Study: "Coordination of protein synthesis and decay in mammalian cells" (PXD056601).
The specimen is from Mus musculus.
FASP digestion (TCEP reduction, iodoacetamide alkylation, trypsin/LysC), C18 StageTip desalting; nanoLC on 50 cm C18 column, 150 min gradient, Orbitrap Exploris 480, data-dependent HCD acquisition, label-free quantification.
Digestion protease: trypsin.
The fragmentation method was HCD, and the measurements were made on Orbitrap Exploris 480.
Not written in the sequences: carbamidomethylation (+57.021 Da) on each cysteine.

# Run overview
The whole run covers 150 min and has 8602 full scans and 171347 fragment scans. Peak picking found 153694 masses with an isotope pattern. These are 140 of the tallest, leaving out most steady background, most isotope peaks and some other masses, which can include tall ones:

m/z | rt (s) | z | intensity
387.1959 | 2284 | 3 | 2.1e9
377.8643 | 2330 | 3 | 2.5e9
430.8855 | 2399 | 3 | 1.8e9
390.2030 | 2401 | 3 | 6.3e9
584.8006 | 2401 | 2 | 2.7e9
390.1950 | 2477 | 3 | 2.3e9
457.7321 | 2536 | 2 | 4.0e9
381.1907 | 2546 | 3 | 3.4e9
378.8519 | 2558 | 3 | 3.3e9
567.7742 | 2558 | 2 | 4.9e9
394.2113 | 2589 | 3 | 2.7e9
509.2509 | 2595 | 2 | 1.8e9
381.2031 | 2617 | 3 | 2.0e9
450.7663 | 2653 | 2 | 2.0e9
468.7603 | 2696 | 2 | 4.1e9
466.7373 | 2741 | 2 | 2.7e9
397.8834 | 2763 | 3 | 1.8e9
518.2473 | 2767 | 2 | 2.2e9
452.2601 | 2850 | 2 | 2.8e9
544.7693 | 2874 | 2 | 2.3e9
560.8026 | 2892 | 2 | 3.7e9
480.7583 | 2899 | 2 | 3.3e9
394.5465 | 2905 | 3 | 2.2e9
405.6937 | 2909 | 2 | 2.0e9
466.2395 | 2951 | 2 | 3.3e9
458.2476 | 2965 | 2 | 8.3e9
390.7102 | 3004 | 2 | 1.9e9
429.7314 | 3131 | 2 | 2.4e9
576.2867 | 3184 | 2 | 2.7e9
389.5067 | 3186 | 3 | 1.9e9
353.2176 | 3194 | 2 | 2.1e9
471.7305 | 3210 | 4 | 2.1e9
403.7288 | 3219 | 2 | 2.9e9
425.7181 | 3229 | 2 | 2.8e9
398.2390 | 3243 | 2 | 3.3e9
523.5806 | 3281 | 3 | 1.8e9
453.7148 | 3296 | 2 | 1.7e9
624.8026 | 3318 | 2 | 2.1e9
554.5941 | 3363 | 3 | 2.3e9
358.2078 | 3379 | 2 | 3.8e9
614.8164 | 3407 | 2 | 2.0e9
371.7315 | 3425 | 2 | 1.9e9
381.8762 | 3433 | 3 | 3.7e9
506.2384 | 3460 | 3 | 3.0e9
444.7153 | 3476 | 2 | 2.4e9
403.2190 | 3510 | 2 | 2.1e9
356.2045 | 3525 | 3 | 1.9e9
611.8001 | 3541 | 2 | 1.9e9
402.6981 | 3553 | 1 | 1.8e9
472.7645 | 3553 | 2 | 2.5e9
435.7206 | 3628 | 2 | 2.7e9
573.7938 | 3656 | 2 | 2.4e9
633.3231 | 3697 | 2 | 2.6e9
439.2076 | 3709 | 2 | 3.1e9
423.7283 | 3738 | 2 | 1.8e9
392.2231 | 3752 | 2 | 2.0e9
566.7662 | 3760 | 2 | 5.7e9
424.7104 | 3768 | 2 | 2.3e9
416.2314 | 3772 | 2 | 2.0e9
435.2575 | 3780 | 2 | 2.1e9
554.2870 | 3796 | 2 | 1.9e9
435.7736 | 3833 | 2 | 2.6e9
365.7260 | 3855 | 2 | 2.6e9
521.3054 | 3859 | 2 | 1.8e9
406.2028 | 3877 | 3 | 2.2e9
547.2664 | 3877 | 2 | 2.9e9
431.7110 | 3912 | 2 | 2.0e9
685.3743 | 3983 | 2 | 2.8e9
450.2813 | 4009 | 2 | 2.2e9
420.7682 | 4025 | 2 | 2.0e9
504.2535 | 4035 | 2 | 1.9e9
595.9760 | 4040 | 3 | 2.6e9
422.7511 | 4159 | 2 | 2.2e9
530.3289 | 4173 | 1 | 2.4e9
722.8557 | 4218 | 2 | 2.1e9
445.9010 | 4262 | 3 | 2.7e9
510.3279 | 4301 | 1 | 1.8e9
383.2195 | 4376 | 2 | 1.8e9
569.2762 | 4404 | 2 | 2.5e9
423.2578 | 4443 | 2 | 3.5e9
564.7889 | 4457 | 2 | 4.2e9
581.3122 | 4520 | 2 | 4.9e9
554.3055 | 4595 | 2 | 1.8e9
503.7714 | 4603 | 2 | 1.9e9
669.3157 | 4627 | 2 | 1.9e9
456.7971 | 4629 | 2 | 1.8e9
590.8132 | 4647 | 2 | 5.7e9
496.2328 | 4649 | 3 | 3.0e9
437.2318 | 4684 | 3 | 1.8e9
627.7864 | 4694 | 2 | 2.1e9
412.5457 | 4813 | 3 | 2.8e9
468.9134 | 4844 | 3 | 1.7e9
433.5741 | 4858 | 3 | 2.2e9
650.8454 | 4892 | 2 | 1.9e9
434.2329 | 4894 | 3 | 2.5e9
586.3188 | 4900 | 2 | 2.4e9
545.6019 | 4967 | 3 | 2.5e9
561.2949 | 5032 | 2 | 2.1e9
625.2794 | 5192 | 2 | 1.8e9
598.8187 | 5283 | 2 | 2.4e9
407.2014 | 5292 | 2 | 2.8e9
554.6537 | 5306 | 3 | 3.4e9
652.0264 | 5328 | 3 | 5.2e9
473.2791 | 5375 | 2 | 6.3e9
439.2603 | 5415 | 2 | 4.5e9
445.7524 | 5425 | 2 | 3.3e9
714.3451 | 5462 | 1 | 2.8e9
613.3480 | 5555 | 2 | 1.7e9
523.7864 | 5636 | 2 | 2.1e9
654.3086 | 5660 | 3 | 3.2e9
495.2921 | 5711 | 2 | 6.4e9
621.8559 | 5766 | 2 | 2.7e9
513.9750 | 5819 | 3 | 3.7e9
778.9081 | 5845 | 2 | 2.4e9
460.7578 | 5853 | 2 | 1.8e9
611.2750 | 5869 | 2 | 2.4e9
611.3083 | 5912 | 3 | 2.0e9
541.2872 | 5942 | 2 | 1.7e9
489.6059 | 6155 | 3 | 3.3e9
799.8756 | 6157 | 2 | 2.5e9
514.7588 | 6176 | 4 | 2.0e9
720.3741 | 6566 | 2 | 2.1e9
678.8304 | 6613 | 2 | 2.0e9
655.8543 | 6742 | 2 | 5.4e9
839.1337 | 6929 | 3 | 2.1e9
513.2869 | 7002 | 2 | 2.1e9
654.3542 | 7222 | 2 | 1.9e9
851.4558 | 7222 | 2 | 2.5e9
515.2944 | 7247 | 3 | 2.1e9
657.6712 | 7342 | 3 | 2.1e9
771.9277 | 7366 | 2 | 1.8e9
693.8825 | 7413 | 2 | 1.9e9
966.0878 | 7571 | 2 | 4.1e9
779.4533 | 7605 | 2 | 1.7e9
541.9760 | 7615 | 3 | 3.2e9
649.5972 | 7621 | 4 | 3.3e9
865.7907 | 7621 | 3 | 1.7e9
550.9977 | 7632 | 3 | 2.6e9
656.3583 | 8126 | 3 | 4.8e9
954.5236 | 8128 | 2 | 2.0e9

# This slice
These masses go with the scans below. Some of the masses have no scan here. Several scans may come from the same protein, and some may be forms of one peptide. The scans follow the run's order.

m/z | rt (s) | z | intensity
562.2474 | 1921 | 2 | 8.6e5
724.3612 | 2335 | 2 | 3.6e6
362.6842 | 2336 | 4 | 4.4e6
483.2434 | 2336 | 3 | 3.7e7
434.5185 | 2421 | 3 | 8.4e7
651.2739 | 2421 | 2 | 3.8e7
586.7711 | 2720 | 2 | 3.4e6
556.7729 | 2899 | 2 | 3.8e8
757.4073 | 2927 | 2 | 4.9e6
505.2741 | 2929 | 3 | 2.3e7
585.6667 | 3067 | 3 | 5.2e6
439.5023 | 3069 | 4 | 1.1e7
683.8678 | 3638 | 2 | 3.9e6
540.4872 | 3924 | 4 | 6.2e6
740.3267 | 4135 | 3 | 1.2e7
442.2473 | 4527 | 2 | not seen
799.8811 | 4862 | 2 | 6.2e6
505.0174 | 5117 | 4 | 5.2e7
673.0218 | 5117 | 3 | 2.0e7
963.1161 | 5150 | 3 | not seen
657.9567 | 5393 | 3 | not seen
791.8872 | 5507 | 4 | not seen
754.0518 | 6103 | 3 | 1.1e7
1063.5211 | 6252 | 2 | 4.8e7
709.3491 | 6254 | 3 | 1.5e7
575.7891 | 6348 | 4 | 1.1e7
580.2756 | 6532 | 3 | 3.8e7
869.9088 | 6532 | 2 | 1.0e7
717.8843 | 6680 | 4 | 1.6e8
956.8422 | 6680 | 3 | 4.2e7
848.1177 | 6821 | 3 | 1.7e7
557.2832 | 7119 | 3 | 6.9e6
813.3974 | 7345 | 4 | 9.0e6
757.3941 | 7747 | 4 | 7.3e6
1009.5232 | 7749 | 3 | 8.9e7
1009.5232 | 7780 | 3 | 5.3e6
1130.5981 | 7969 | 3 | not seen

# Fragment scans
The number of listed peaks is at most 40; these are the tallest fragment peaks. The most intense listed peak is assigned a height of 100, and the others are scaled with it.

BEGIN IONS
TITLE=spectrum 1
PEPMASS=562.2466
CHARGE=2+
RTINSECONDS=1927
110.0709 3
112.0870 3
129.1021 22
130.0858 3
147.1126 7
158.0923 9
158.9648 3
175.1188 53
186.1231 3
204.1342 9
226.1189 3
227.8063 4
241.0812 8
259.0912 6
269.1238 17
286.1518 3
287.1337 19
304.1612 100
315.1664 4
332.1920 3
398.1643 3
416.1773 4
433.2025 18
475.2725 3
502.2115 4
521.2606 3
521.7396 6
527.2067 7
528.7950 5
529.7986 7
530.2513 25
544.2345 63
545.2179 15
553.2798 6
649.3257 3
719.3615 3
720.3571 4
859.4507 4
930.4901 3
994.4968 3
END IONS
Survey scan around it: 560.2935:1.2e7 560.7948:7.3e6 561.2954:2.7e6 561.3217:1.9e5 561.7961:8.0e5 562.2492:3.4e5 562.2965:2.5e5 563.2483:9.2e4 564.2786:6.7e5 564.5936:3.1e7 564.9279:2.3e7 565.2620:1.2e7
Fragment matches: no ion series assigned
Candidate: none found

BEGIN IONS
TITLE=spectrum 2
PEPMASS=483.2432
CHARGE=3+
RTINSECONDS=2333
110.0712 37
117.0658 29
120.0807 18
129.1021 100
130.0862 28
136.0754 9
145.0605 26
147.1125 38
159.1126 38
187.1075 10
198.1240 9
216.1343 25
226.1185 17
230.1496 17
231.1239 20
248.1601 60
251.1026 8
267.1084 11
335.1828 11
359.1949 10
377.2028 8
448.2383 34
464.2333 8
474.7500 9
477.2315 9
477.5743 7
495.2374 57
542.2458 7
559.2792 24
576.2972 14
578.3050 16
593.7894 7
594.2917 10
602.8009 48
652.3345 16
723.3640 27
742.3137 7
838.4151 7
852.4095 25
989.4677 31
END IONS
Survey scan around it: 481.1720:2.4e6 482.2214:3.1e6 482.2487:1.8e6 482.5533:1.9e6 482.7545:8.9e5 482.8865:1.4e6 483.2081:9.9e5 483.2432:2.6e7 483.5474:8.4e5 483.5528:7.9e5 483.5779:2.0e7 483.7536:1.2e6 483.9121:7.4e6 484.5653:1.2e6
Fragment matches: y1 147.1125; y2 248.1601; y3 377.2028; y4 448.2383; y5 576.2972; y6 723.3640; y7 852.4095; y8 989.4677; y8++ 495.2374; y9++ 559.2792; y10++ 602.8009; y11++ 652.3345; y12+++ 464.2333; b2 145.0605; y1-H2O 129.1021; y1-NH3 130.0862; y2-H2O 230.1496; y3-H2O 359.1949; y10-H2O++ 593.7894; y10-NH3++ 594.2917; b3-H2O 226.1185; b6-H2O 578.3050; a2 117.0658; a3 216.1343; SV-CO internal 159.1126; SV internal 187.1075; HE internal 267.1084; imm H 110.0712; imm F 120.0807
Candidate: GSVSKHEFQAETK (prob. 99%)
Source protein: Heat shock protein 75 kDa, mitochondrial (Trap1, Q9CQN1)

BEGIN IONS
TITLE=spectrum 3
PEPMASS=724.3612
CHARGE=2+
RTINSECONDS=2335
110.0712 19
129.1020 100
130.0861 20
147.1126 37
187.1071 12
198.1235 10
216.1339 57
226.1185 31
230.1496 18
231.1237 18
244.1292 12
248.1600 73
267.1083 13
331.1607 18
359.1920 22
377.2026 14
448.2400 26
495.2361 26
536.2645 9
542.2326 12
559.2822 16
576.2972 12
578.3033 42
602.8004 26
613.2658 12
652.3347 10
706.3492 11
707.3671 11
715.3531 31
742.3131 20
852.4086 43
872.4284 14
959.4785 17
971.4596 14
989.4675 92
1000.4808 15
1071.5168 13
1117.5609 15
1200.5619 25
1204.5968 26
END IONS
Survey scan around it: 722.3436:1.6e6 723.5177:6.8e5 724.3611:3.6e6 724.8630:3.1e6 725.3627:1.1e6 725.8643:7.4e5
The same neutral mass as scan 2, in a different charge state and at about the same time. The peaks in common include that scan's y4, y5, y7, y8, y8++, y9++, y10++ and y11++.
Fragment matches: y1 147.1126; y2 248.1600; y3 377.2026; y4 448.2400; y5 576.2972; y7 852.4086; y8 989.4675; y8++ 495.2361; y9 1117.5609; y9++ 559.2822; y10 1204.5968; y10++ 602.8004; y11++ 652.3347; b3 244.1292; b4 331.1607; b8 872.4284; b9 1000.4808; b10 1071.5168; b10++ 536.2645; b11 1200.5619; y1-H2O 129.1020; y1-NH3 130.0861; y2-H2O 230.1496; y3-H2O 359.1920; y8-H2O 971.4596; b3-H2O 226.1185; b6-H2O 578.3033; a3 216.1339; prec-H2O++ 715.3531; SV internal 187.1071; HE internal 267.1083; HEFQ internal 542.2326; imm H 110.0712
Candidate: GSVSKHEFQAETK (prob. 99%)
Source protein: Heat shock protein 75 kDa, mitochondrial (Trap1, Q9CQN1)

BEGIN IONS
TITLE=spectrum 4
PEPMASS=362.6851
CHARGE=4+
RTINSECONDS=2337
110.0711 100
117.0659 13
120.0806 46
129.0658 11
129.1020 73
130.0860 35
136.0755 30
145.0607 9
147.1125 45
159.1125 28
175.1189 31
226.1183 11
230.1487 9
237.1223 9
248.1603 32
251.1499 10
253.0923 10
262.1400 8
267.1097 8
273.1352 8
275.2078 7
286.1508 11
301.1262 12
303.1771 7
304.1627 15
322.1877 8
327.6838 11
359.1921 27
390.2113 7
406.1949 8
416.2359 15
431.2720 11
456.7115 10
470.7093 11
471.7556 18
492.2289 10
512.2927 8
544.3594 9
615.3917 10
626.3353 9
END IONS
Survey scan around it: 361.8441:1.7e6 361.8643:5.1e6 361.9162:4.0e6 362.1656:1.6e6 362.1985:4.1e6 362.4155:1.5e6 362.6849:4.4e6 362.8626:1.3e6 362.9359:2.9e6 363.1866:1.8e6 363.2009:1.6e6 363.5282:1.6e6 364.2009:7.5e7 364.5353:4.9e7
Same neutral mass as scan 2, at another charge and at about the same time. Shared peaks include scan 2's b2, y1 and y2.
Fragment matches: y1 147.1125; y2 248.1603; b2 145.0607; y1-H2O 129.1020; y1-NH3 130.0860; y2-H2O 230.1487; y3-H2O 359.1921; b3-H2O 226.1183; b9-NH3++ 492.2289; a2 117.0659; HE internal 267.1097; imm H 110.0711; imm F 120.0806
Candidate: GSVSKHEFQAETK (prob. 90%)
Source protein: Heat shock protein 75 kDa, mitochondrial (Trap1, Q9CQN1)

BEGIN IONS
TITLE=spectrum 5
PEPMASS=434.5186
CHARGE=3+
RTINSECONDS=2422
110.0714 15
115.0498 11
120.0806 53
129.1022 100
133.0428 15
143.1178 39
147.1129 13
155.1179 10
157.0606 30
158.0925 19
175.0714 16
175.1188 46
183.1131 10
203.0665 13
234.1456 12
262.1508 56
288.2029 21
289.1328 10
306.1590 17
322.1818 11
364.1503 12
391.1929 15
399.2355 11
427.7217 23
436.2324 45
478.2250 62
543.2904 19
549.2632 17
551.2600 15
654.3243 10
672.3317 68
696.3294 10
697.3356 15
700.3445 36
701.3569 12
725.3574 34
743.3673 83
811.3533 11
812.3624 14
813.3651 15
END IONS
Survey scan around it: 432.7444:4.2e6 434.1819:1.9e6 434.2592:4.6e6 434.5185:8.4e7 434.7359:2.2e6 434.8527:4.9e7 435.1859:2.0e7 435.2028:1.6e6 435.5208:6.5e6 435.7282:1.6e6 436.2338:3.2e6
Fragment matches: y1 175.1188; y2 262.1508; y3 391.1929; y4 478.2250; y5 549.2632; y6 696.3294; y7 811.3533; b2 203.0665; y1-NH3 158.0925; a2 175.0714; imm F 120.0806; imm C(cam) 133.0428
Candidate: SDCKDFASESR (prob. 99%)
Source protein: Heat shock protein 75 kDa, mitochondrial (Trap1, Q9CQN1)

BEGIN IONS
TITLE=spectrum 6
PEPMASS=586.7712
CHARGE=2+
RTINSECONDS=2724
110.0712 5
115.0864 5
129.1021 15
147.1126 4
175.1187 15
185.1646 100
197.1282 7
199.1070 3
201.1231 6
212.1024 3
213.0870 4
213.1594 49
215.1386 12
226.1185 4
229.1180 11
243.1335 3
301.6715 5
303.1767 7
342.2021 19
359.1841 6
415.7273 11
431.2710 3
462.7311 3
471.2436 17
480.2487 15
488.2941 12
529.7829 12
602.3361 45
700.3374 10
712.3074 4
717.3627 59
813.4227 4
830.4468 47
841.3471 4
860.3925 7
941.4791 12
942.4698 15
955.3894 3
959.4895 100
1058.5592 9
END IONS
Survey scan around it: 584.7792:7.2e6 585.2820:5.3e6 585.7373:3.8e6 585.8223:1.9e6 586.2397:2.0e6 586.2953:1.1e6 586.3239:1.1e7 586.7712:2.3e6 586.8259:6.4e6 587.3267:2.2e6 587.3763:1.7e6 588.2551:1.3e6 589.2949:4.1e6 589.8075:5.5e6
Fragment matches: y1 147.1126; y7 860.3925; b2 199.1070; y1-H2O 129.1021
Candidate: TPNPDINCNK (prob. 90%)
Source protein: Mitochondrial tRNA-specific 2-thiouridylase 1 (Trmu, Q9DAT5)
Probably co-isolated: LVEIDNGKQR, charge 2, m/z 586.32; its peaks: y1 175.1187; b2 213.1594; y2 303.1767; b3 342.2021; y3 431.2710; y4 488.2941; y5 602.3361; y6 717.3627; y7 830.4468; y8 959.4895; y9 1058.5592

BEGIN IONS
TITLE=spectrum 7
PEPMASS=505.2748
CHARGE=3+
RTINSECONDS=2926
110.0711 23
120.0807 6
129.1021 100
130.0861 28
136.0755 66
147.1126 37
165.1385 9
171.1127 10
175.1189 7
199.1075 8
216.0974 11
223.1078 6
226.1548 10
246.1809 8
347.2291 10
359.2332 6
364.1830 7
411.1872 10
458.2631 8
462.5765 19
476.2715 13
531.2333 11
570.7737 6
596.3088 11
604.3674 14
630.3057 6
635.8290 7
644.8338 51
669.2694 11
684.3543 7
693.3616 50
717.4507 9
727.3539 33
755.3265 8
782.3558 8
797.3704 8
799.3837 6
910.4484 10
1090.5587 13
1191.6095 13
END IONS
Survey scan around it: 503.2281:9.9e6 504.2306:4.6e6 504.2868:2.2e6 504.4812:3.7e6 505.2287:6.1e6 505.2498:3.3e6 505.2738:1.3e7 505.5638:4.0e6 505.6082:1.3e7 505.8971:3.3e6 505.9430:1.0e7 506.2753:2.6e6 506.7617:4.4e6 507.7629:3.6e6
Fragment matches: y1 147.1126; y2 246.1809; y3 347.2291; y4 476.2715; y5 604.3674; y6 717.4507; y9 1090.5587; y10 1191.6095; y10++ 596.3088; y11++ 644.8338; y12++ 693.3616; y12+++ 462.5765; b2 226.1548; b7 797.3704; b8 910.4484; b12++ 684.3543; y1-H2O 129.1021; y1-NH3 130.0861; y4-H2O 458.2631; y11-H2O++ 635.8290; PT-CO internal 171.1127; PT internal 199.1075; PPTD internal 411.1872; PPTDEE internal 669.2694
Candidate: KPPTDEELKETVK (prob. 99%)
Source protein: Protein DEK (Dek, Q7TNV0)

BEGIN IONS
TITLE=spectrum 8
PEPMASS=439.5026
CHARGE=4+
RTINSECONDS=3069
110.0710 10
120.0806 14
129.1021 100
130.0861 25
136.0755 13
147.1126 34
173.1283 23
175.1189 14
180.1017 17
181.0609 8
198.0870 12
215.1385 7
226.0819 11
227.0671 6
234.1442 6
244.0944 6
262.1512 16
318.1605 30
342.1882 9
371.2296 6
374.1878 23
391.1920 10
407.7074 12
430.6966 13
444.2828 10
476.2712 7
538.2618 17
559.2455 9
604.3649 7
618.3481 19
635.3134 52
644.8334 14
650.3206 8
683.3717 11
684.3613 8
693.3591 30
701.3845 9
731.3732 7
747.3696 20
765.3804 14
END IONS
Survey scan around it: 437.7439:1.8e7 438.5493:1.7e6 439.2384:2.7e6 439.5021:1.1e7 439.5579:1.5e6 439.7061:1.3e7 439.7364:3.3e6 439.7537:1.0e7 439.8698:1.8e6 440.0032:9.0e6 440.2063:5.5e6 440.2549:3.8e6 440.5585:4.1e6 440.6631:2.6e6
Against scan 7, the neutral mass is about 241.18 Da heavier. The peaks in common include that scan's y1, y4, y5, y11++ and y12++.
Fragment matches: y1 147.1126; y4 476.2712; y5 604.3649; y11++ 644.8334; y12++ 693.3591; y1-H2O 129.1021; y1-NH3 130.0861; y12-H2O++ 684.3613
Candidate: LKKPPTDEELKETVK (prob. 90%)
Source protein: Protein DEK (Dek, Q7TNV0)

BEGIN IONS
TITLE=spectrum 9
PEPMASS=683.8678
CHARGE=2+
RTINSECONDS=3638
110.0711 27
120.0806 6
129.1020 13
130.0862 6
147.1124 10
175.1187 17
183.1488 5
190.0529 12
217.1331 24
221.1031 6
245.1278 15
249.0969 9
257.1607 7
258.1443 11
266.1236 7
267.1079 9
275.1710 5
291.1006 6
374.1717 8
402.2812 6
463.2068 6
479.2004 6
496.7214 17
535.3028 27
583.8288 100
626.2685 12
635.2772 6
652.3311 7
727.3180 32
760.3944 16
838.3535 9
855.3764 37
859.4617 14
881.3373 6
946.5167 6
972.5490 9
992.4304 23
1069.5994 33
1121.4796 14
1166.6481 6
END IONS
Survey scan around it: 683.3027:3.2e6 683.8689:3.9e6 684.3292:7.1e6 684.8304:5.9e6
Fragment matches: y1 175.1187; y3 402.2812; y6 760.3944; y7 859.4617; y8 972.5490; y9 1069.5994; y9++ 535.3028; y10 1166.6481; y10++ 583.8288
Candidate: EAPPLVNEDVKR (prob. 99%)
Source protein: Dolichyl-diphosphooligosaccharide--protein glycosyltransferase subunit 1 (Rpn1, Q91YQ5)

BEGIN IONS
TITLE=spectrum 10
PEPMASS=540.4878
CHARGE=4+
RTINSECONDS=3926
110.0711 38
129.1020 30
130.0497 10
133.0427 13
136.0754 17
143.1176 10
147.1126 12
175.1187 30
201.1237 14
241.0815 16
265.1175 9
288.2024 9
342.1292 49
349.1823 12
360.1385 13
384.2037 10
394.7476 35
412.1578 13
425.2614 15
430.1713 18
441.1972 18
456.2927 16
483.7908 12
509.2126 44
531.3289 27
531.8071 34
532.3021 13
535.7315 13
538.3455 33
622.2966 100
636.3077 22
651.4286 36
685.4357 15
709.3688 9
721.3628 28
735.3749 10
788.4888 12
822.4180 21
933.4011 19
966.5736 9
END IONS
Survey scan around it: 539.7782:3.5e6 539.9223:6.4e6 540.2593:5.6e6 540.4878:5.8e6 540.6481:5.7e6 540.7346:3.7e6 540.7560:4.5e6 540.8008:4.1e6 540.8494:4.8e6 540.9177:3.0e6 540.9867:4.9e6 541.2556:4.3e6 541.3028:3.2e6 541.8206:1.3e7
Fragment matches: y1 175.1187; y7 933.4011; y8++ 535.7315; a2 143.1176; imm H 110.0711; imm C(cam) 133.0427
Candidate: VACNTCNVVAHCFENAHR (prob. 60%)
Source protein: DNA topoisomerase 3-beta-1 (Top3b, Q9Z321), if the peptide is right
Probably co-isolated: EYHLLHLR, charge 2, m/z 540.80; its peaks: y2 288.2024; y3 425.2614; b3 430.1713; y4 538.3455; y5 651.4286; y6 788.4888

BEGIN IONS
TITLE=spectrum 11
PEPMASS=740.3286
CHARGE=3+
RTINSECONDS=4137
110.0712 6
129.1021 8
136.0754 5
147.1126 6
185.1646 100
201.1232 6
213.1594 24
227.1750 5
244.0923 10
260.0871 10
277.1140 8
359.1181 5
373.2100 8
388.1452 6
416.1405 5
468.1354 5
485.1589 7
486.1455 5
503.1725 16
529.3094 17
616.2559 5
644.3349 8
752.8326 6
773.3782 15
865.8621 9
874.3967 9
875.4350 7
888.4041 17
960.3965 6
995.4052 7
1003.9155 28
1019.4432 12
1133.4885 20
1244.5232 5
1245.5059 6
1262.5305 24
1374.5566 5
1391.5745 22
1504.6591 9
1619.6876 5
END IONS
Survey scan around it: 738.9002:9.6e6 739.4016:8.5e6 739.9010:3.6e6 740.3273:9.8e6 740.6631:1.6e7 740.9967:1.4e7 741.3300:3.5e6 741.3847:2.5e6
Fragment matches: y1 147.1126; y3 373.2100; y4 529.3094; y5 644.3349; y6 773.3782; y7 888.4041; y8 1019.4432; y9 1133.4885; y10 1262.5305; y11 1391.5745; y12 1504.6591; y12++ 752.8326; y13 1619.6876; y16++ 960.3965; y17++ 1003.9155; b2 213.1594; y1-H2O 129.1021; y10-H2O 1244.5232; y10-NH3 1245.5059; y11-NH3 1374.5566; y14-NH3++ 865.8621; y17-NH3++ 995.4052; a2 185.1646; IS internal 201.1232; DQ internal 244.0923; SGD internal 260.0871; DQD internal 359.1181; SGDQ internal 388.1452; GDQD internal 416.1405
Candidate: VISGDQDLEENMDEDRPEK (prob. 99%)
Source protein: NudC domain-containing protein 1 (Nudcd1, Q6PIP5)

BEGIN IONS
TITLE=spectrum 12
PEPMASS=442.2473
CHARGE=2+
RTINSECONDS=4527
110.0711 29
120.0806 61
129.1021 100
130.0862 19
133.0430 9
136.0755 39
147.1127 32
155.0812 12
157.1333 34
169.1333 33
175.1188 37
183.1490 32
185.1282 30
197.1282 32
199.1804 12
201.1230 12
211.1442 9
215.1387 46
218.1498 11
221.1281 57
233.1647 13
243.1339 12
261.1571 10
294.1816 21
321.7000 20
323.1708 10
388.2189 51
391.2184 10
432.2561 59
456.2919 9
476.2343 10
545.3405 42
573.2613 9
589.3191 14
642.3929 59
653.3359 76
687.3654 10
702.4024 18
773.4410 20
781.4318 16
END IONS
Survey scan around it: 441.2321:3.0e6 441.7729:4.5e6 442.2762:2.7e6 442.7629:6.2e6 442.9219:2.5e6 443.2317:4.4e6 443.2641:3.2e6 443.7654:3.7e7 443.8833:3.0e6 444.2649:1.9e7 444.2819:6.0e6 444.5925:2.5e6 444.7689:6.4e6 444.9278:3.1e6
Fragment matches: y1 147.1127; y4 388.2189; y7 687.3654; b2 197.1282; y1-H2O 129.1021; y1-NH3 130.0862; a2 169.1333
Candidate: PVALDPGSK (prob. 50%)
Source protein: Dolichyl-diphosphooligosaccharide--protein glycosyltransferase subunit 1 (Rpn1, Q91YQ5), if the peptide is right

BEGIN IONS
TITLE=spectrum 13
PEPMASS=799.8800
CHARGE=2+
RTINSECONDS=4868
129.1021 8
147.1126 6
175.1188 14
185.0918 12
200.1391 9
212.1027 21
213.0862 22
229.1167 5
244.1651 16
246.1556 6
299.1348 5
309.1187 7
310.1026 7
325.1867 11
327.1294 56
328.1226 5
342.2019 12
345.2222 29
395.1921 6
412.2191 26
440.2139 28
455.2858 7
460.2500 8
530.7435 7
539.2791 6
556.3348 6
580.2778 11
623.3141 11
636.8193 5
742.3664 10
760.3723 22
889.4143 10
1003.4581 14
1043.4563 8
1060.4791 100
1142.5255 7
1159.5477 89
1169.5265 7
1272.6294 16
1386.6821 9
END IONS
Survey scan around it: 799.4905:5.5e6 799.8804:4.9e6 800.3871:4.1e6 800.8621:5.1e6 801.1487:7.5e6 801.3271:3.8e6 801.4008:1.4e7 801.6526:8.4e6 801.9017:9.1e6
Fragment matches: y1 175.1188; y2 246.1556; y3 345.2222; y4 460.2500; y5 623.3141; y6 760.3723; y7 889.4143; y8 1003.4581; y9 1060.4791; y9++ 530.7435; y10 1159.5477; y10++ 580.2778; y11 1272.6294; y11++ 636.8193; y12 1386.6821; y13++ 742.3664; b2 213.0862; b3 327.1294; b4 440.2139; b5 539.2791; y9-NH3 1043.4563; y10-NH3 1142.5255; b3-H2O 309.1187; b3-NH3 310.1026; a2 185.0918; a3 299.1348; a4 412.2191; PN internal 212.1027; PNI internal 325.1867
Candidate: DPNIVGNEHYDVAR (prob. 99%)
Source protein: ATP synthase F(1) complex catalytic subunit beta, mitochondrial (Atp5f1b, P56480)

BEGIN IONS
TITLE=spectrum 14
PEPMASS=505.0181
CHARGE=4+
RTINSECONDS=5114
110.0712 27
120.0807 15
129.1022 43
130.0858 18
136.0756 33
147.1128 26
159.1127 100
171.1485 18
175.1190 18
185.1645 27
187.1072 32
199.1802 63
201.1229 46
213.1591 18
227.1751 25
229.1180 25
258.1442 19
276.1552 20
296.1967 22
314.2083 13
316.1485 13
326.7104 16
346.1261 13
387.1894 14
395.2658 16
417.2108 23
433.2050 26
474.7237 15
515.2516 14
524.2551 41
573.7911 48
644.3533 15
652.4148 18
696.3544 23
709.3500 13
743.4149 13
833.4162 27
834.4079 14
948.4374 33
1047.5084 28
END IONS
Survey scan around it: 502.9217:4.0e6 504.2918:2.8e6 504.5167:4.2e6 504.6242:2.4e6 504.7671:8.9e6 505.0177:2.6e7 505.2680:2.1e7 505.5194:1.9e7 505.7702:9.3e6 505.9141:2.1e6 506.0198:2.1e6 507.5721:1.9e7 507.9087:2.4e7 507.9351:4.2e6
Fragment matches: y1 147.1128; y2 276.1552; y5 696.3544; y6 833.4162; y6++ 417.2108; y7 948.4374; y7++ 474.7237; y8 1047.5084; y8++ 524.2551; y9++ 573.7911; b2 227.1751; b3 314.2083; y1-H2O 129.1022; y1-NH3 130.0858; y2-H2O 258.1442; y3-H2O 387.1894; y8-H2O++ 515.2516; b3-H2O 296.1967; b4-H2O 395.2658; a2 199.1802; SV-CO internal 159.1127; IV-CO internal 185.1645; SV internal 187.1072; IS internal 201.1229; IV internal 213.1591; VE internal 229.1180; SVE internal 316.1485; ETD internal 346.1261; imm H 110.0712; imm Y 136.0756
Candidate: LISVETDIVVDHYKEEK (prob. 99%)
Source protein: Heat shock protein 75 kDa, mitochondrial (Trap1, Q9CQN1)

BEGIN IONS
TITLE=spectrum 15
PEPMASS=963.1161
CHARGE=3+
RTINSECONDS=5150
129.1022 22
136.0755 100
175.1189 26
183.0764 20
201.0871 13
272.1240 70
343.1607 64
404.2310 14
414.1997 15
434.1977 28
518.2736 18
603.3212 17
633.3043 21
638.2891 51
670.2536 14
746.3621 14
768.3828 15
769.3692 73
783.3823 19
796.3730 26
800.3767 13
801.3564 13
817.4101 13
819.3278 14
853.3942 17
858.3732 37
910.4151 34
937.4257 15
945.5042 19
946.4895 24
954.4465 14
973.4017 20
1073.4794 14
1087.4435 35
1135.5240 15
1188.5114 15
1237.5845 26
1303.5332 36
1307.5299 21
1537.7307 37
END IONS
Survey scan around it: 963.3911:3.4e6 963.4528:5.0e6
Fragment matches: y1 175.1189; y7 783.3823; y14 1537.7307; y14++ 769.3692; y24++ 1237.5845; b2 201.0871; b3 272.1240; b4 343.1607; b5 414.1997; b2-H2O 183.0764
Candidate: (ac)-SAAAAPAAEGEDAPVPPSSEKEPEMPGPR (prob. 90%)
Source protein: Protein DEK (Dek, Q7TNV0)

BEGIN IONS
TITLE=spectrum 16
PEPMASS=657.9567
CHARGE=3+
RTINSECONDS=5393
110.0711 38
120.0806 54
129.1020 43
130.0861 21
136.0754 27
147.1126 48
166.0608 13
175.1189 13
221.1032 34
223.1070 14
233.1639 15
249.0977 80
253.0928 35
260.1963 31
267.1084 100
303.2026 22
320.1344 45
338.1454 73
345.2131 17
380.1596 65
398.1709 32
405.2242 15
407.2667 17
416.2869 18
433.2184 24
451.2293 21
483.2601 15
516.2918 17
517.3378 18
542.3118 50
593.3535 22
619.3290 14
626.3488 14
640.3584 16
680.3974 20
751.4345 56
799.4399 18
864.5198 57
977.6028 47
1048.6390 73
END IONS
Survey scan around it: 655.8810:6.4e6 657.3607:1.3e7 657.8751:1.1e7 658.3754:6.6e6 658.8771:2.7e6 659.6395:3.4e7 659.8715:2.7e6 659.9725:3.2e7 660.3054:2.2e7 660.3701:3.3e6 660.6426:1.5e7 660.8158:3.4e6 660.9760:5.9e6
Fragment matches: y1 175.1189; y4 516.2918; a2 223.1070; imm H 110.0711; imm F 120.0806; imm Y 136.0754
Candidate: SYPLCPYCYNHPPFR as its M+1 isotope (prob. 20%); alternatively SYPLCPYCYN(deam)HPPFR (prob. 20%); alternatively SDSDSGTELGHHPGGPMYK (prob. 15%)
Source protein: DNA topoisomerase 3-beta-1 (Top3b, Q9Z321), if the peptide is right

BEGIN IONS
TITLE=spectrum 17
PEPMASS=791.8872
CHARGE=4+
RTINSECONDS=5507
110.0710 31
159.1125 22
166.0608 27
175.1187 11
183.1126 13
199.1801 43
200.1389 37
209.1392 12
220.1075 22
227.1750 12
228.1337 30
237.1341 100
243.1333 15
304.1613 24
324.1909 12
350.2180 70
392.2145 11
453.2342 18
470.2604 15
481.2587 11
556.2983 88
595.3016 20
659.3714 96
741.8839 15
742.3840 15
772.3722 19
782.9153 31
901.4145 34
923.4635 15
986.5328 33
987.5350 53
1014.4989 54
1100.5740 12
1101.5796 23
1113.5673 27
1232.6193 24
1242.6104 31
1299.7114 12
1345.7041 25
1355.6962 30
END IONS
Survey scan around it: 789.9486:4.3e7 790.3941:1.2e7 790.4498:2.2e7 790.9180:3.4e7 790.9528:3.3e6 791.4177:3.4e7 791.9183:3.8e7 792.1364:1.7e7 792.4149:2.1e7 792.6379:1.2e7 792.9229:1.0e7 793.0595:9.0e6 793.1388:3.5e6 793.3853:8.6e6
Fragment matches: y1 175.1187; y2 304.1613; b2 227.1750; a2 199.1801; imm H 110.0710
Candidate: LISVETDIVVDHYKEEKFEDTSPADER (prob. 60%)
Source protein: Heat shock protein 75 kDa, mitochondrial (Trap1, Q9CQN1), if the peptide is right
Probably co-isolated: QVIEVLETDPHFR, charge 2, m/z 791.91; its peaks: b2 228.1337; b4 470.2604; y4 556.2983; y6 772.3722; y7 901.4145; y8 1014.4989; y9 1113.5673; y10 1242.6104; y11 1355.6962

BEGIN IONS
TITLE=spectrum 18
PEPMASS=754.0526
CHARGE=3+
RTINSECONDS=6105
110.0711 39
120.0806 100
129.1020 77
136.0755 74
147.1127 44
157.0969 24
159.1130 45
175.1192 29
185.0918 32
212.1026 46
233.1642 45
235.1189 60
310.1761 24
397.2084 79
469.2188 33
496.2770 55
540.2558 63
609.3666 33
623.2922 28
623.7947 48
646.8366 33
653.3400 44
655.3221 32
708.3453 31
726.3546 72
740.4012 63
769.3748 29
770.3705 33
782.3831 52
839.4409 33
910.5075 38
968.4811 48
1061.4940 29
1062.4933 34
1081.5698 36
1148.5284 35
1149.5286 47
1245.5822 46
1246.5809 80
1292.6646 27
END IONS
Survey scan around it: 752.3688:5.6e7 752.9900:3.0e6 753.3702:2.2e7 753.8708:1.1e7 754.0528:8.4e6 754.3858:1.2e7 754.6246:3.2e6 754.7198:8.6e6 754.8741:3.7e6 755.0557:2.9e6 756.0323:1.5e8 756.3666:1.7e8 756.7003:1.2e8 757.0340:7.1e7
Fragment matches: y1 147.1127; y2 310.1761; y3 397.2084; y4 496.2770; y5 609.3666; y6 740.4012; y8 910.5075; y10 1081.5698; y12 1292.6646; y12++ 646.8366; b6 655.3221; b7 726.3546; b8 839.4409; b9 968.4811; y1-H2O 129.1020; b7-H2O 708.3453; a2 159.1130; PN internal 212.1026; PH internal 235.1189; PHYA internal 469.2188; PHYAA internal 540.2558; PHYAAI internal 653.3400; imm H 110.0711; imm Y 136.0755
Candidate: SVPHYAAIEPNGNGLMIVSYK (prob. 99%)
Source protein: NudC domain-containing protein 1 (Nudcd1, Q6PIP5)

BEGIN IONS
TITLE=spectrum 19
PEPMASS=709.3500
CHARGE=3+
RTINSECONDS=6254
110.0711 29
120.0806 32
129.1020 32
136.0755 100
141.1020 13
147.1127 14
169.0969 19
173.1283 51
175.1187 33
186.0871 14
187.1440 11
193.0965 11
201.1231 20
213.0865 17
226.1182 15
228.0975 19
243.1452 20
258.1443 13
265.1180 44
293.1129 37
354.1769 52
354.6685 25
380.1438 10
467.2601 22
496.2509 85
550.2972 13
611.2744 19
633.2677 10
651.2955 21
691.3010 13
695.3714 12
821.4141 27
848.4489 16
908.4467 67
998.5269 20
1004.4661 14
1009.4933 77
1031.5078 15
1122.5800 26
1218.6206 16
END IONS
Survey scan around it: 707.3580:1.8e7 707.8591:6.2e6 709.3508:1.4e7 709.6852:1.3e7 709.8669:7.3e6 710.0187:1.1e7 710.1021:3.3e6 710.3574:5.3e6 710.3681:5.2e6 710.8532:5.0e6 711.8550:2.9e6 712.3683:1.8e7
Fragment matches: y1 175.1187; y4 496.2509; y5 611.2744; y6++ 354.6685; y7 821.4141; y8 908.4467; y9 1009.4933; y10 1122.5800; b2 293.1129; b3 380.1438; b6 651.2955; b10 1004.4661; y6-NH3 691.3010; a2 265.1180; PA-CO internal 141.1020; PA internal 169.0969; SL-CO internal 173.1283; GQ internal 186.0871; SL internal 201.1231; PD internal 213.0865; PAG internal 226.1182; PAGQ internal 354.1769; PAGQL internal 467.2601; imm Y 136.0755
Candidate: YESSALPAGQLTSLPDYASR (prob. 99%)
Source protein: Heat shock protein 75 kDa, mitochondrial (Trap1, Q9CQN1)

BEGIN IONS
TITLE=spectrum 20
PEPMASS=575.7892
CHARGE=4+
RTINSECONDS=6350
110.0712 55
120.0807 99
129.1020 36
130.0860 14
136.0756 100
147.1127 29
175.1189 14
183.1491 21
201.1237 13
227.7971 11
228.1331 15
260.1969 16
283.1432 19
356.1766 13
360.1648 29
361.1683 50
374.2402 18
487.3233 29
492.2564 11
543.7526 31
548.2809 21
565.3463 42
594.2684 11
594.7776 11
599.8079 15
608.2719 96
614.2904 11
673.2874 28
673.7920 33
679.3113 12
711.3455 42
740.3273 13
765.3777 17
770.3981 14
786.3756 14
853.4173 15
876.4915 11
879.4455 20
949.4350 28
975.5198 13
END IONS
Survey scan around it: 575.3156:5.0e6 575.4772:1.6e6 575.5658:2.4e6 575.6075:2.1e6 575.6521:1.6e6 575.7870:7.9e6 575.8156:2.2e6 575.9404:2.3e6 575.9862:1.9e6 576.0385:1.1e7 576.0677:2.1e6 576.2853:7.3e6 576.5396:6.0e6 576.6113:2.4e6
Fragment matches: y1 147.1127; y2 260.1969; y3 374.2402; y4 487.3233; b6 673.2874; b7 786.3756; b8 949.4350; b9++ 543.7526; b10++ 608.2719; b11++ 673.7920; y1-H2O 129.1020; y1-NH3 130.0860; IN internal 228.1331; imm H 110.0712; imm Y 136.0756
Candidate: TREGNDLYHEMIE(-h2o)SGVINLK (prob. 45%); alternatively TREGNDLYHEMIES(-h2o)GVINLK (prob. 40%)
Source protein: ATP synthase F(1) complex catalytic subunit beta, mitochondrial (Atp5f1b, P56480)

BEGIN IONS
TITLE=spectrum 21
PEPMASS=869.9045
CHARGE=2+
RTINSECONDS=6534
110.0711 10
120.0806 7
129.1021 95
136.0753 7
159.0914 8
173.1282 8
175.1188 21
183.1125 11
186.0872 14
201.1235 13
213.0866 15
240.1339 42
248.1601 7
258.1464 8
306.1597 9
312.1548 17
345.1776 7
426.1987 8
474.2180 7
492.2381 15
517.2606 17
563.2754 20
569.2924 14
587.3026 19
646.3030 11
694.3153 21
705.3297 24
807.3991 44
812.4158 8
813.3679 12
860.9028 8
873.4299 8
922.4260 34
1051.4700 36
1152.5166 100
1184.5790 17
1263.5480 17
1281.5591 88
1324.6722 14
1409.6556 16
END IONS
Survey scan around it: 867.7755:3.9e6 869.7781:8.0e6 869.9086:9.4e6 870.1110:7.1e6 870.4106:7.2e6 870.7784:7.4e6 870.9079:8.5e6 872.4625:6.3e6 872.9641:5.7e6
Fragment matches: y1 175.1188; y2 306.1597; y3 492.2381; y4 563.2754; y5 694.3153; y6 807.3991; y7 922.4260; y8 1051.4700; y9 1152.5166; y10 1281.5591; y11 1409.6556; y11++ 705.3297; y13++ 813.3679; b2 201.1235; b5 587.3026; y10-H2O 1263.5480; b2-H2O 183.1125; b3-H2O 312.1548; b5-H2O 569.2924; a2 173.1282; prec-H2O++ 860.9028; EK-H2O internal 240.1339; EK internal 258.1464; SEK internal 345.1776; SEKE internal 474.2180; imm W 159.0914
Candidate: LSEKETEDLMAWMR (prob. 90%)
Source protein: Heat shock protein 75 kDa, mitochondrial (Trap1, Q9CQN1)

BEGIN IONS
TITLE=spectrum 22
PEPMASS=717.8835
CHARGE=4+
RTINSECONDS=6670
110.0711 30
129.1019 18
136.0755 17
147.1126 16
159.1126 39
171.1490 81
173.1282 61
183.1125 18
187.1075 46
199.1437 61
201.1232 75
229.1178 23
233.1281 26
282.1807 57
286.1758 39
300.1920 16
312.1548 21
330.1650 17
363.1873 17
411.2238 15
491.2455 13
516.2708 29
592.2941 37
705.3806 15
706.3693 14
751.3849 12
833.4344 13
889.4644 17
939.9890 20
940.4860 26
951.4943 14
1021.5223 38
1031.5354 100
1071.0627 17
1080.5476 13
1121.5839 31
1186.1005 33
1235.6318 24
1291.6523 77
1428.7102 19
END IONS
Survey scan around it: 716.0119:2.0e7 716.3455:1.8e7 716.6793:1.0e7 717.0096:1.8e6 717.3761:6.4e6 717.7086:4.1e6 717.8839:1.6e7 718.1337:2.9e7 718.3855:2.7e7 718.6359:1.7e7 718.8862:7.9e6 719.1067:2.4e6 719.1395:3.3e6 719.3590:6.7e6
Fragment matches: y1 147.1126; y3 363.1873; y4 491.2455; y5 592.2941; y6 705.3806; y7 833.4344; y9 1031.5354; y9++ 516.2708; y11 1291.6523; y12 1428.7102; y15++ 889.4644; y16++ 939.9890; y17++ 1021.5223; y18++ 1071.0627; y19++ 1121.5839; y20++ 1186.1005; y21++ 1235.6318; b2 201.1232; b3 300.1920; y1-H2O 129.1019; b2-H2O 183.1125; b3-H2O 282.1807; a2 173.1282; SV-CO internal 159.1126; VV-CO internal 171.1490; SV internal 187.1075; VV internal 199.1437; VE internal 229.1178; SVV internal 286.1758; VET-H2O internal 312.1548; VET internal 330.1650; imm H 110.0711; imm Y 136.0755; y16++ isotope 940.4860
Candidate: ISVVVETVYTHVLHPYPTQITQSEK (prob. 99%)
Source protein: Dolichyl-diphosphooligosaccharide--protein glycosyltransferase subunit 1 (Rpn1, Q91YQ5)

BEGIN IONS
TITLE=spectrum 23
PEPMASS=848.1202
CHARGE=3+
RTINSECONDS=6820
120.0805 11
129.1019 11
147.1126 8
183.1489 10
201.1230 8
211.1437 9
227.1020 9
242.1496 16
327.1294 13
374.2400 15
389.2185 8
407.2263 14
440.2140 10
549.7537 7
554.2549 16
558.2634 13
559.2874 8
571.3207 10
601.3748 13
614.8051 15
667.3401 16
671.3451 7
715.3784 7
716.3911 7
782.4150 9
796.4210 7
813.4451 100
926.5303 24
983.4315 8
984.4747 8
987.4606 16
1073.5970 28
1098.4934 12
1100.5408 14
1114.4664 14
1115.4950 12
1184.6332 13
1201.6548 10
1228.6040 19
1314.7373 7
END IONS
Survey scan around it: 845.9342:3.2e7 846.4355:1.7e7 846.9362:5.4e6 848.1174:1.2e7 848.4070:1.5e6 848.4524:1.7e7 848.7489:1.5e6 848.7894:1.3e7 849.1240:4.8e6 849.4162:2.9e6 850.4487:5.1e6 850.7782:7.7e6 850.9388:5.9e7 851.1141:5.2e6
Fragment matches: y1 147.1126; y3 374.2400; y6 716.3911; y7 813.4451; y7++ 407.2263; y8 926.5303; y9 1073.5970; y10 1201.6548; y11 1314.7373; b2 211.1437; b9 987.4606; b10 1100.5408; b11 1228.6040; b11++ 614.8051; b12++ 671.3451; y1-H2O 129.1019; y7-NH3 796.4210; y10-NH3 1184.6332; a2 183.1489; PE internal 227.1020; IQ internal 242.1496; PDN internal 327.1294; IQF internal 389.2185; LPDN internal 440.2140; PDNIN internal 554.2549; PDNINI internal 667.3401; imm F 120.0805
Candidate: LPESSTKEDIQIQFLPDNINIK (prob. 99%)
Source protein: NudC domain-containing protein 1 (Nudcd1, Q6PIP5)

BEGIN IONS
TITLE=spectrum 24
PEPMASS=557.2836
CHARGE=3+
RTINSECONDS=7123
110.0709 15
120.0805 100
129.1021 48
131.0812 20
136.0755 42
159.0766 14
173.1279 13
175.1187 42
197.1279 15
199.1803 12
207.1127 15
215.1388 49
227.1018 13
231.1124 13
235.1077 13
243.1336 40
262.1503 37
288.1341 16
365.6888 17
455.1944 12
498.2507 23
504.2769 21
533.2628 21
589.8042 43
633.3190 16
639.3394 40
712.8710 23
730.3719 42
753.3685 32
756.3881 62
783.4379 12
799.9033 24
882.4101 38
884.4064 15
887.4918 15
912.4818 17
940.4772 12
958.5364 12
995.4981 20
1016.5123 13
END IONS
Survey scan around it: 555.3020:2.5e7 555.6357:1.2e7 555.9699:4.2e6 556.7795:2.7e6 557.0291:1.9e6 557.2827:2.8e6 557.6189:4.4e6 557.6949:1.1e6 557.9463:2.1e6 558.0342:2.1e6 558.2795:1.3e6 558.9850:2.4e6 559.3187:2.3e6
Fragment matches: y1 175.1187; y2 262.1503; y4 504.2769; y5 633.3190; y6 730.3719; y6++ 365.6888; y9++ 533.2628; y10++ 589.8042; y11++ 639.3394; y12++ 712.8710; y13++ 756.3881; y14++ 799.9033; b2 159.0766; b9 940.4772; a2 131.0812; a9 912.4818; SF-CO internal 207.1127; EL-CO internal 215.1388; PE internal 227.1018; SF internal 235.1077; EL internal 243.1336; imm F 120.0805
Candidate: ASSFVLALEPELESR with a sodium ion in place of a proton (+21.982 Da) (unlocalised) (prob. 90%)
Source protein: Dolichyl-diphosphooligosaccharide--protein glycosyltransferase subunit 1 (Rpn1, Q91YQ5)

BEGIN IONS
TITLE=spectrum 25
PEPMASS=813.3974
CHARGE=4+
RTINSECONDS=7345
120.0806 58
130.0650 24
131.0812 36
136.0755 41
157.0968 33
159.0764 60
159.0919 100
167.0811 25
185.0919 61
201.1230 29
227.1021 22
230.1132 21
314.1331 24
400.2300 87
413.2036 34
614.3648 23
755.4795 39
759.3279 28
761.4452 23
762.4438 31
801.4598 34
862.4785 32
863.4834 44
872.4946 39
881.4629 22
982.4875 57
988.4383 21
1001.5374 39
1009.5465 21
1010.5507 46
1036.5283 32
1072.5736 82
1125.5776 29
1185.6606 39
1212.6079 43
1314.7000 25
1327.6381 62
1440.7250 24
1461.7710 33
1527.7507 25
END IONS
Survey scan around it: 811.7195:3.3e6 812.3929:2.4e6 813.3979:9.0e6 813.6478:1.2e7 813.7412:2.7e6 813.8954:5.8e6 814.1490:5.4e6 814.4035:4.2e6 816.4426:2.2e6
Fragment matches: y8 801.4598; y9 872.4946; y10 1001.5374; y11 1072.5736; y12 1185.6606; y13 1314.7000; y14 1461.7710; y18++ 881.4629; y20++ 982.4875; b2 159.0764; b3 230.1132; b10 988.4383; a2 131.0812; GV internal 157.0968; SP-H2O internal 167.0811; SP internal 185.0919; LS internal 201.1230; PE internal 227.1021; PES internal 314.1331; SGVR internal 400.2300; imm F 120.0806; imm Y 136.0755; imm W 159.0919
Candidate: SAAPESPGYQWLSDGSGVFEIAEASGVRPGTK (prob. 90%)
Source protein: Heat shock protein 75 kDa, mitochondrial (Trap1, Q9CQN1)

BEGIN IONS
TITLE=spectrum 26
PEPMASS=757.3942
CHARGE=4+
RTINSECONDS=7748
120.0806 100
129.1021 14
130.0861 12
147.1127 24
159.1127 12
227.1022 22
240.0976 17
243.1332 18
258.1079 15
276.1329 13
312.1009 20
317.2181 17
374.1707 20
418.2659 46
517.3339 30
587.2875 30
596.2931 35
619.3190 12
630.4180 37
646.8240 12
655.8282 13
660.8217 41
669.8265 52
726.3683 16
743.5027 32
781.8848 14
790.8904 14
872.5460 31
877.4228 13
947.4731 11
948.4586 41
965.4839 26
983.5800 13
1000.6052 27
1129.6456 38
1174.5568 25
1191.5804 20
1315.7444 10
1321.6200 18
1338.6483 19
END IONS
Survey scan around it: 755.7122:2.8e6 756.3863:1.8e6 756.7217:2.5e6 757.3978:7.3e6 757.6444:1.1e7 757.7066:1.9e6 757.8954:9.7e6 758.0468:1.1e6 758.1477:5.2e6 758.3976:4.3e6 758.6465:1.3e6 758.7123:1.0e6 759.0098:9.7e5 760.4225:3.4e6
Fragment matches: y1 147.1127; y3 317.2181; y3++ 159.1127; y4 418.2659; y5 517.3339; y6 630.4180; y7 743.5027; y8 872.5460; y9 1000.6052; y10 1129.6456; y12 1315.7444; b2 276.1329; b9 965.4839; b11 1191.5804; b11++ 596.2931; b12 1338.6483; b12++ 669.8265; b13++ 726.3683; b14++ 790.8904; y1-H2O 129.1021; y1-NH3 130.0861; y9-NH3 983.5800; b8-NH3 877.4228; b9-H2O 947.4731; b9-NH3 948.4586; b11-NH3 1174.5568; b11-H2O++ 587.2875; b12-NH3 1321.6200; b12-H2O++ 660.8217; b14-H2O++ 781.8848; PE internal 227.1022; EQ-H2O internal 240.0976; IE internal 243.1332; EQ internal 258.1079; PEF internal 374.1707; PIHAEA internal 619.3190; imm F 120.0806
Candidate: QFAPIHAEAPEFIEMSVEQEILVTGIK (prob. 99%)
Source protein: ATP synthase F(1) complex catalytic subunit beta, mitochondrial (Atp5f1b, P56480)

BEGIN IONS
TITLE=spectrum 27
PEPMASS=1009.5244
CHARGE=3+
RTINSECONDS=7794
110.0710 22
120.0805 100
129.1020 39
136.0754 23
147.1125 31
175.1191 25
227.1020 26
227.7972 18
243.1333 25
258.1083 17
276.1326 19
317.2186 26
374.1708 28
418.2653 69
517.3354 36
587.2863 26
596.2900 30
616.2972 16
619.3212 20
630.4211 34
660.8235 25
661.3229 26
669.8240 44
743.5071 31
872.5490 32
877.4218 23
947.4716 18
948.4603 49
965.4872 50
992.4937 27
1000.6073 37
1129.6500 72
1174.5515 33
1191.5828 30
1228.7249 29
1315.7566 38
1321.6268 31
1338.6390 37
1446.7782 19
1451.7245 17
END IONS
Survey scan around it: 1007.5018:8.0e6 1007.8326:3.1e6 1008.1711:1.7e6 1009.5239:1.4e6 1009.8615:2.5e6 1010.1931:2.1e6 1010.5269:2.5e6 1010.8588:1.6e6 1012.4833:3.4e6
Same neutral mass as scan 26, at another charge. Recurring here: scan 26's y4, y5, y6, y7, y8, y9, y10 and y12.
Fragment matches: y1 147.1125; y3 317.2186; y4 418.2653; y5 517.3354; y6 630.4211; y7 743.5071; y8 872.5490; y9 1000.6073; y10 1129.6500; y11 1228.7249; y12 1315.7566; y13 1446.7782; b2 276.1326; b9 965.4872; b11 1191.5828; b11++ 596.2900; b12 1338.6390; b12++ 669.8240; b13 1451.7245; y1-H2O 129.1020; b8-NH3 877.4218; b9-H2O 947.4716; b9-NH3 948.4603; b11-NH3 1174.5515; b11-H2O++ 587.2863; b12-NH3 1321.6268; b12-H2O++ 660.8235; b12-NH3++ 661.3229; PE internal 227.1020; IE internal 243.1333; EQ internal 258.1083; PEF internal 374.1708; PEFIE internal 616.2972; PIHAEA internal 619.3212; imm H 110.0710; imm F 120.0805
Candidate: QFAPIHAEAPEFIEMSVEQEILVTGIK (prob. 99%)
Source protein: ATP synthase F(1) complex catalytic subunit beta, mitochondrial (Atp5f1b, P56480)

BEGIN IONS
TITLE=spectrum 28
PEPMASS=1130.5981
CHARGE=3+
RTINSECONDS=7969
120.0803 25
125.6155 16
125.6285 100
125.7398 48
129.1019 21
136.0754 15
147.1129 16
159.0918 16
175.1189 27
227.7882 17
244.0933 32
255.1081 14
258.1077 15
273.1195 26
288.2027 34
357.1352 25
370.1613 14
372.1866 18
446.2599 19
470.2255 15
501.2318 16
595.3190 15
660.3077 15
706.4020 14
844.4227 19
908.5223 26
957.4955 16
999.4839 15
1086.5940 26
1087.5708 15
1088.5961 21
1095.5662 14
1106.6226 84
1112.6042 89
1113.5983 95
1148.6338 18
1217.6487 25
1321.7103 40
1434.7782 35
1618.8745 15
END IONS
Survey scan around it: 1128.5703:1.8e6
Fragment matches: y1 147.1129; y8 908.5223; y10 1106.6226; y12 1321.7103; b3 273.1195; b4 372.1866; b5 501.2318; b9 999.4839; y1-H2O 129.1019; y11-NH3 1217.6487; y20-NH3++ 1087.5708; b3-H2O 255.1081
Candidate: GSQVEQQELISMEQALAILSQPTPSLVLDHK (prob. 90%)
Source protein: ATPase family AAA domain-containing protein 2 (Atad2, G3X963)

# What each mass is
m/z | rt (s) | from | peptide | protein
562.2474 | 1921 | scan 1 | no label | -
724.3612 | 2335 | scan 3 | GSVSKHEFQAETK | Trap1
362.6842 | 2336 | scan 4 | GSVSKHEFQAETK | Trap1
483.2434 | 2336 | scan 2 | GSVSKHEFQAETK | Trap1
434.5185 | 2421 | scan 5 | SDCKDFASESR | Trap1
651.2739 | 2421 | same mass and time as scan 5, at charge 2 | SDCKDFASESR | Trap1
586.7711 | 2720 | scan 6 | TPNPDINCNK | Trmu
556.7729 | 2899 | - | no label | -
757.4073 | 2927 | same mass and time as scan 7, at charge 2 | KPPTDEELKETVK | Dek
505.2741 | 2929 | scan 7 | KPPTDEELKETVK | Dek
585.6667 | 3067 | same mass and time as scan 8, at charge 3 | LKKPPTDEELKETVK | Dek
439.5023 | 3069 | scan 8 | LKKPPTDEELKETVK | Dek
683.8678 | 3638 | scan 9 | EAPPLVNEDVKR | Rpn1
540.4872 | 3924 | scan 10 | VACNTCNVVAHCFENAHR (uncertain) | Top3b, if the peptide is right
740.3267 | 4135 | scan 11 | VISGDQDLEENMDEDRPEK | Nudcd1
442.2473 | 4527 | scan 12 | PVALDPGSK (uncertain) | Rpn1, if the peptide is right
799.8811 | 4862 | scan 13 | DPNIVGNEHYDVAR | Atp5f1b
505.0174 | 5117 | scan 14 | LISVETDIVVDHYKEEK | Trap1
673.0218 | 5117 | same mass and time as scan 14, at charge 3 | LISVETDIVVDHYKEEK | Trap1
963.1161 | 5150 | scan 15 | (ac)-SAAAAPAAEGEDAPVPPSSEKEPEMPGPR | Dek
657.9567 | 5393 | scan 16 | SYPLCPYCYNHPPFR as its M+1 isotope (only a guess) | Top3b, if the peptide is right
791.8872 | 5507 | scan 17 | LISVETDIVVDHYKEEKFEDTSPADER (uncertain) | Trap1, if the peptide is right
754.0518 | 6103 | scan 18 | SVPHYAAIEPNGNGLMIVSYK | Nudcd1
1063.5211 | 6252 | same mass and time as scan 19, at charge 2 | YESSALPAGQLTSLPDYASR | Trap1
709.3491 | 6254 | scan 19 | YESSALPAGQLTSLPDYASR | Trap1
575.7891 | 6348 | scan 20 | TREGNDLYHEMIE(-h2o)SGVINLK (site uncertain) | Atp5f1b
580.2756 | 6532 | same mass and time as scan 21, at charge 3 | LSEKETEDLMAWMR | Trap1
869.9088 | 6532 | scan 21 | LSEKETEDLMAWMR | Trap1
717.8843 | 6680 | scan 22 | ISVVVETVYTHVLHPYPTQITQSEK | Rpn1
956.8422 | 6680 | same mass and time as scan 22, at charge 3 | ISVVVETVYTHVLHPYPTQITQSEK | Rpn1
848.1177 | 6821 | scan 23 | LPESSTKEDIQIQFLPDNINIK | Nudcd1
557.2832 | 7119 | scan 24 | ASSFVLALEPELESR and a sodium ion in place of a proton (+21.982 Da), position not fixed by the fragments | Rpn1
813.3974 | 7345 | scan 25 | SAAPESPGYQWLSDGSGVFEIAEASGVRPGTK | Trap1
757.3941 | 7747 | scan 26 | QFAPIHAEAPEFIEMSVEQEILVTGIK | Atp5f1b
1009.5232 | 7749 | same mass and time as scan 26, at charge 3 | QFAPIHAEAPEFIEMSVEQEILVTGIK | Atp5f1b
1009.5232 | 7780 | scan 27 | QFAPIHAEAPEFIEMSVEQEILVTGIK | Atp5f1b
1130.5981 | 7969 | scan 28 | GSQVEQQELISMEQALAILSQPTPSLVLDHK | Atad2

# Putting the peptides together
- Scans 2, 3, 4, 5, 14, 19, 21 and 25: 6 peptides of Heat shock protein 75 kDa, mitochondrial (Trap1, Q9CQN1). These scans cover residues 85-97, 223-254, 261-271, 472-491, 549-565 and 576-589 of its 706 residues. Scan 17 may belong here too.
- Scans 7, 8 and 15: 3 peptides of Protein DEK (Dek, Q7TNV0). These scans cover residues 2-30 and 321-335 of its 380 residues.
- Scans 9, 22 and 24: 3 peptides of Dolichyl-diphosphooligosaccharide--protein glycosyltransferase subunit 1 (Rpn1, Q91YQ5). These scans cover residues 28-39, 67-81 and 128-152 of its 608 residues. Scan 12 may belong here too.
- Scans 11, 18 and 23: 3 peptides of NudC domain-containing protein 1 (Nudcd1, Q6PIP5). These scans cover residues 228-248, 252-270 and 292-313 of its 582 residues.
- Scans 13, 20, 26 and 27: 3 peptides of ATP synthase F(1) complex catalytic subunit beta, mitochondrial (Atp5f1b, P56480). These scans cover residues 162-188, 240-259 and 409-422 of its 529 residues.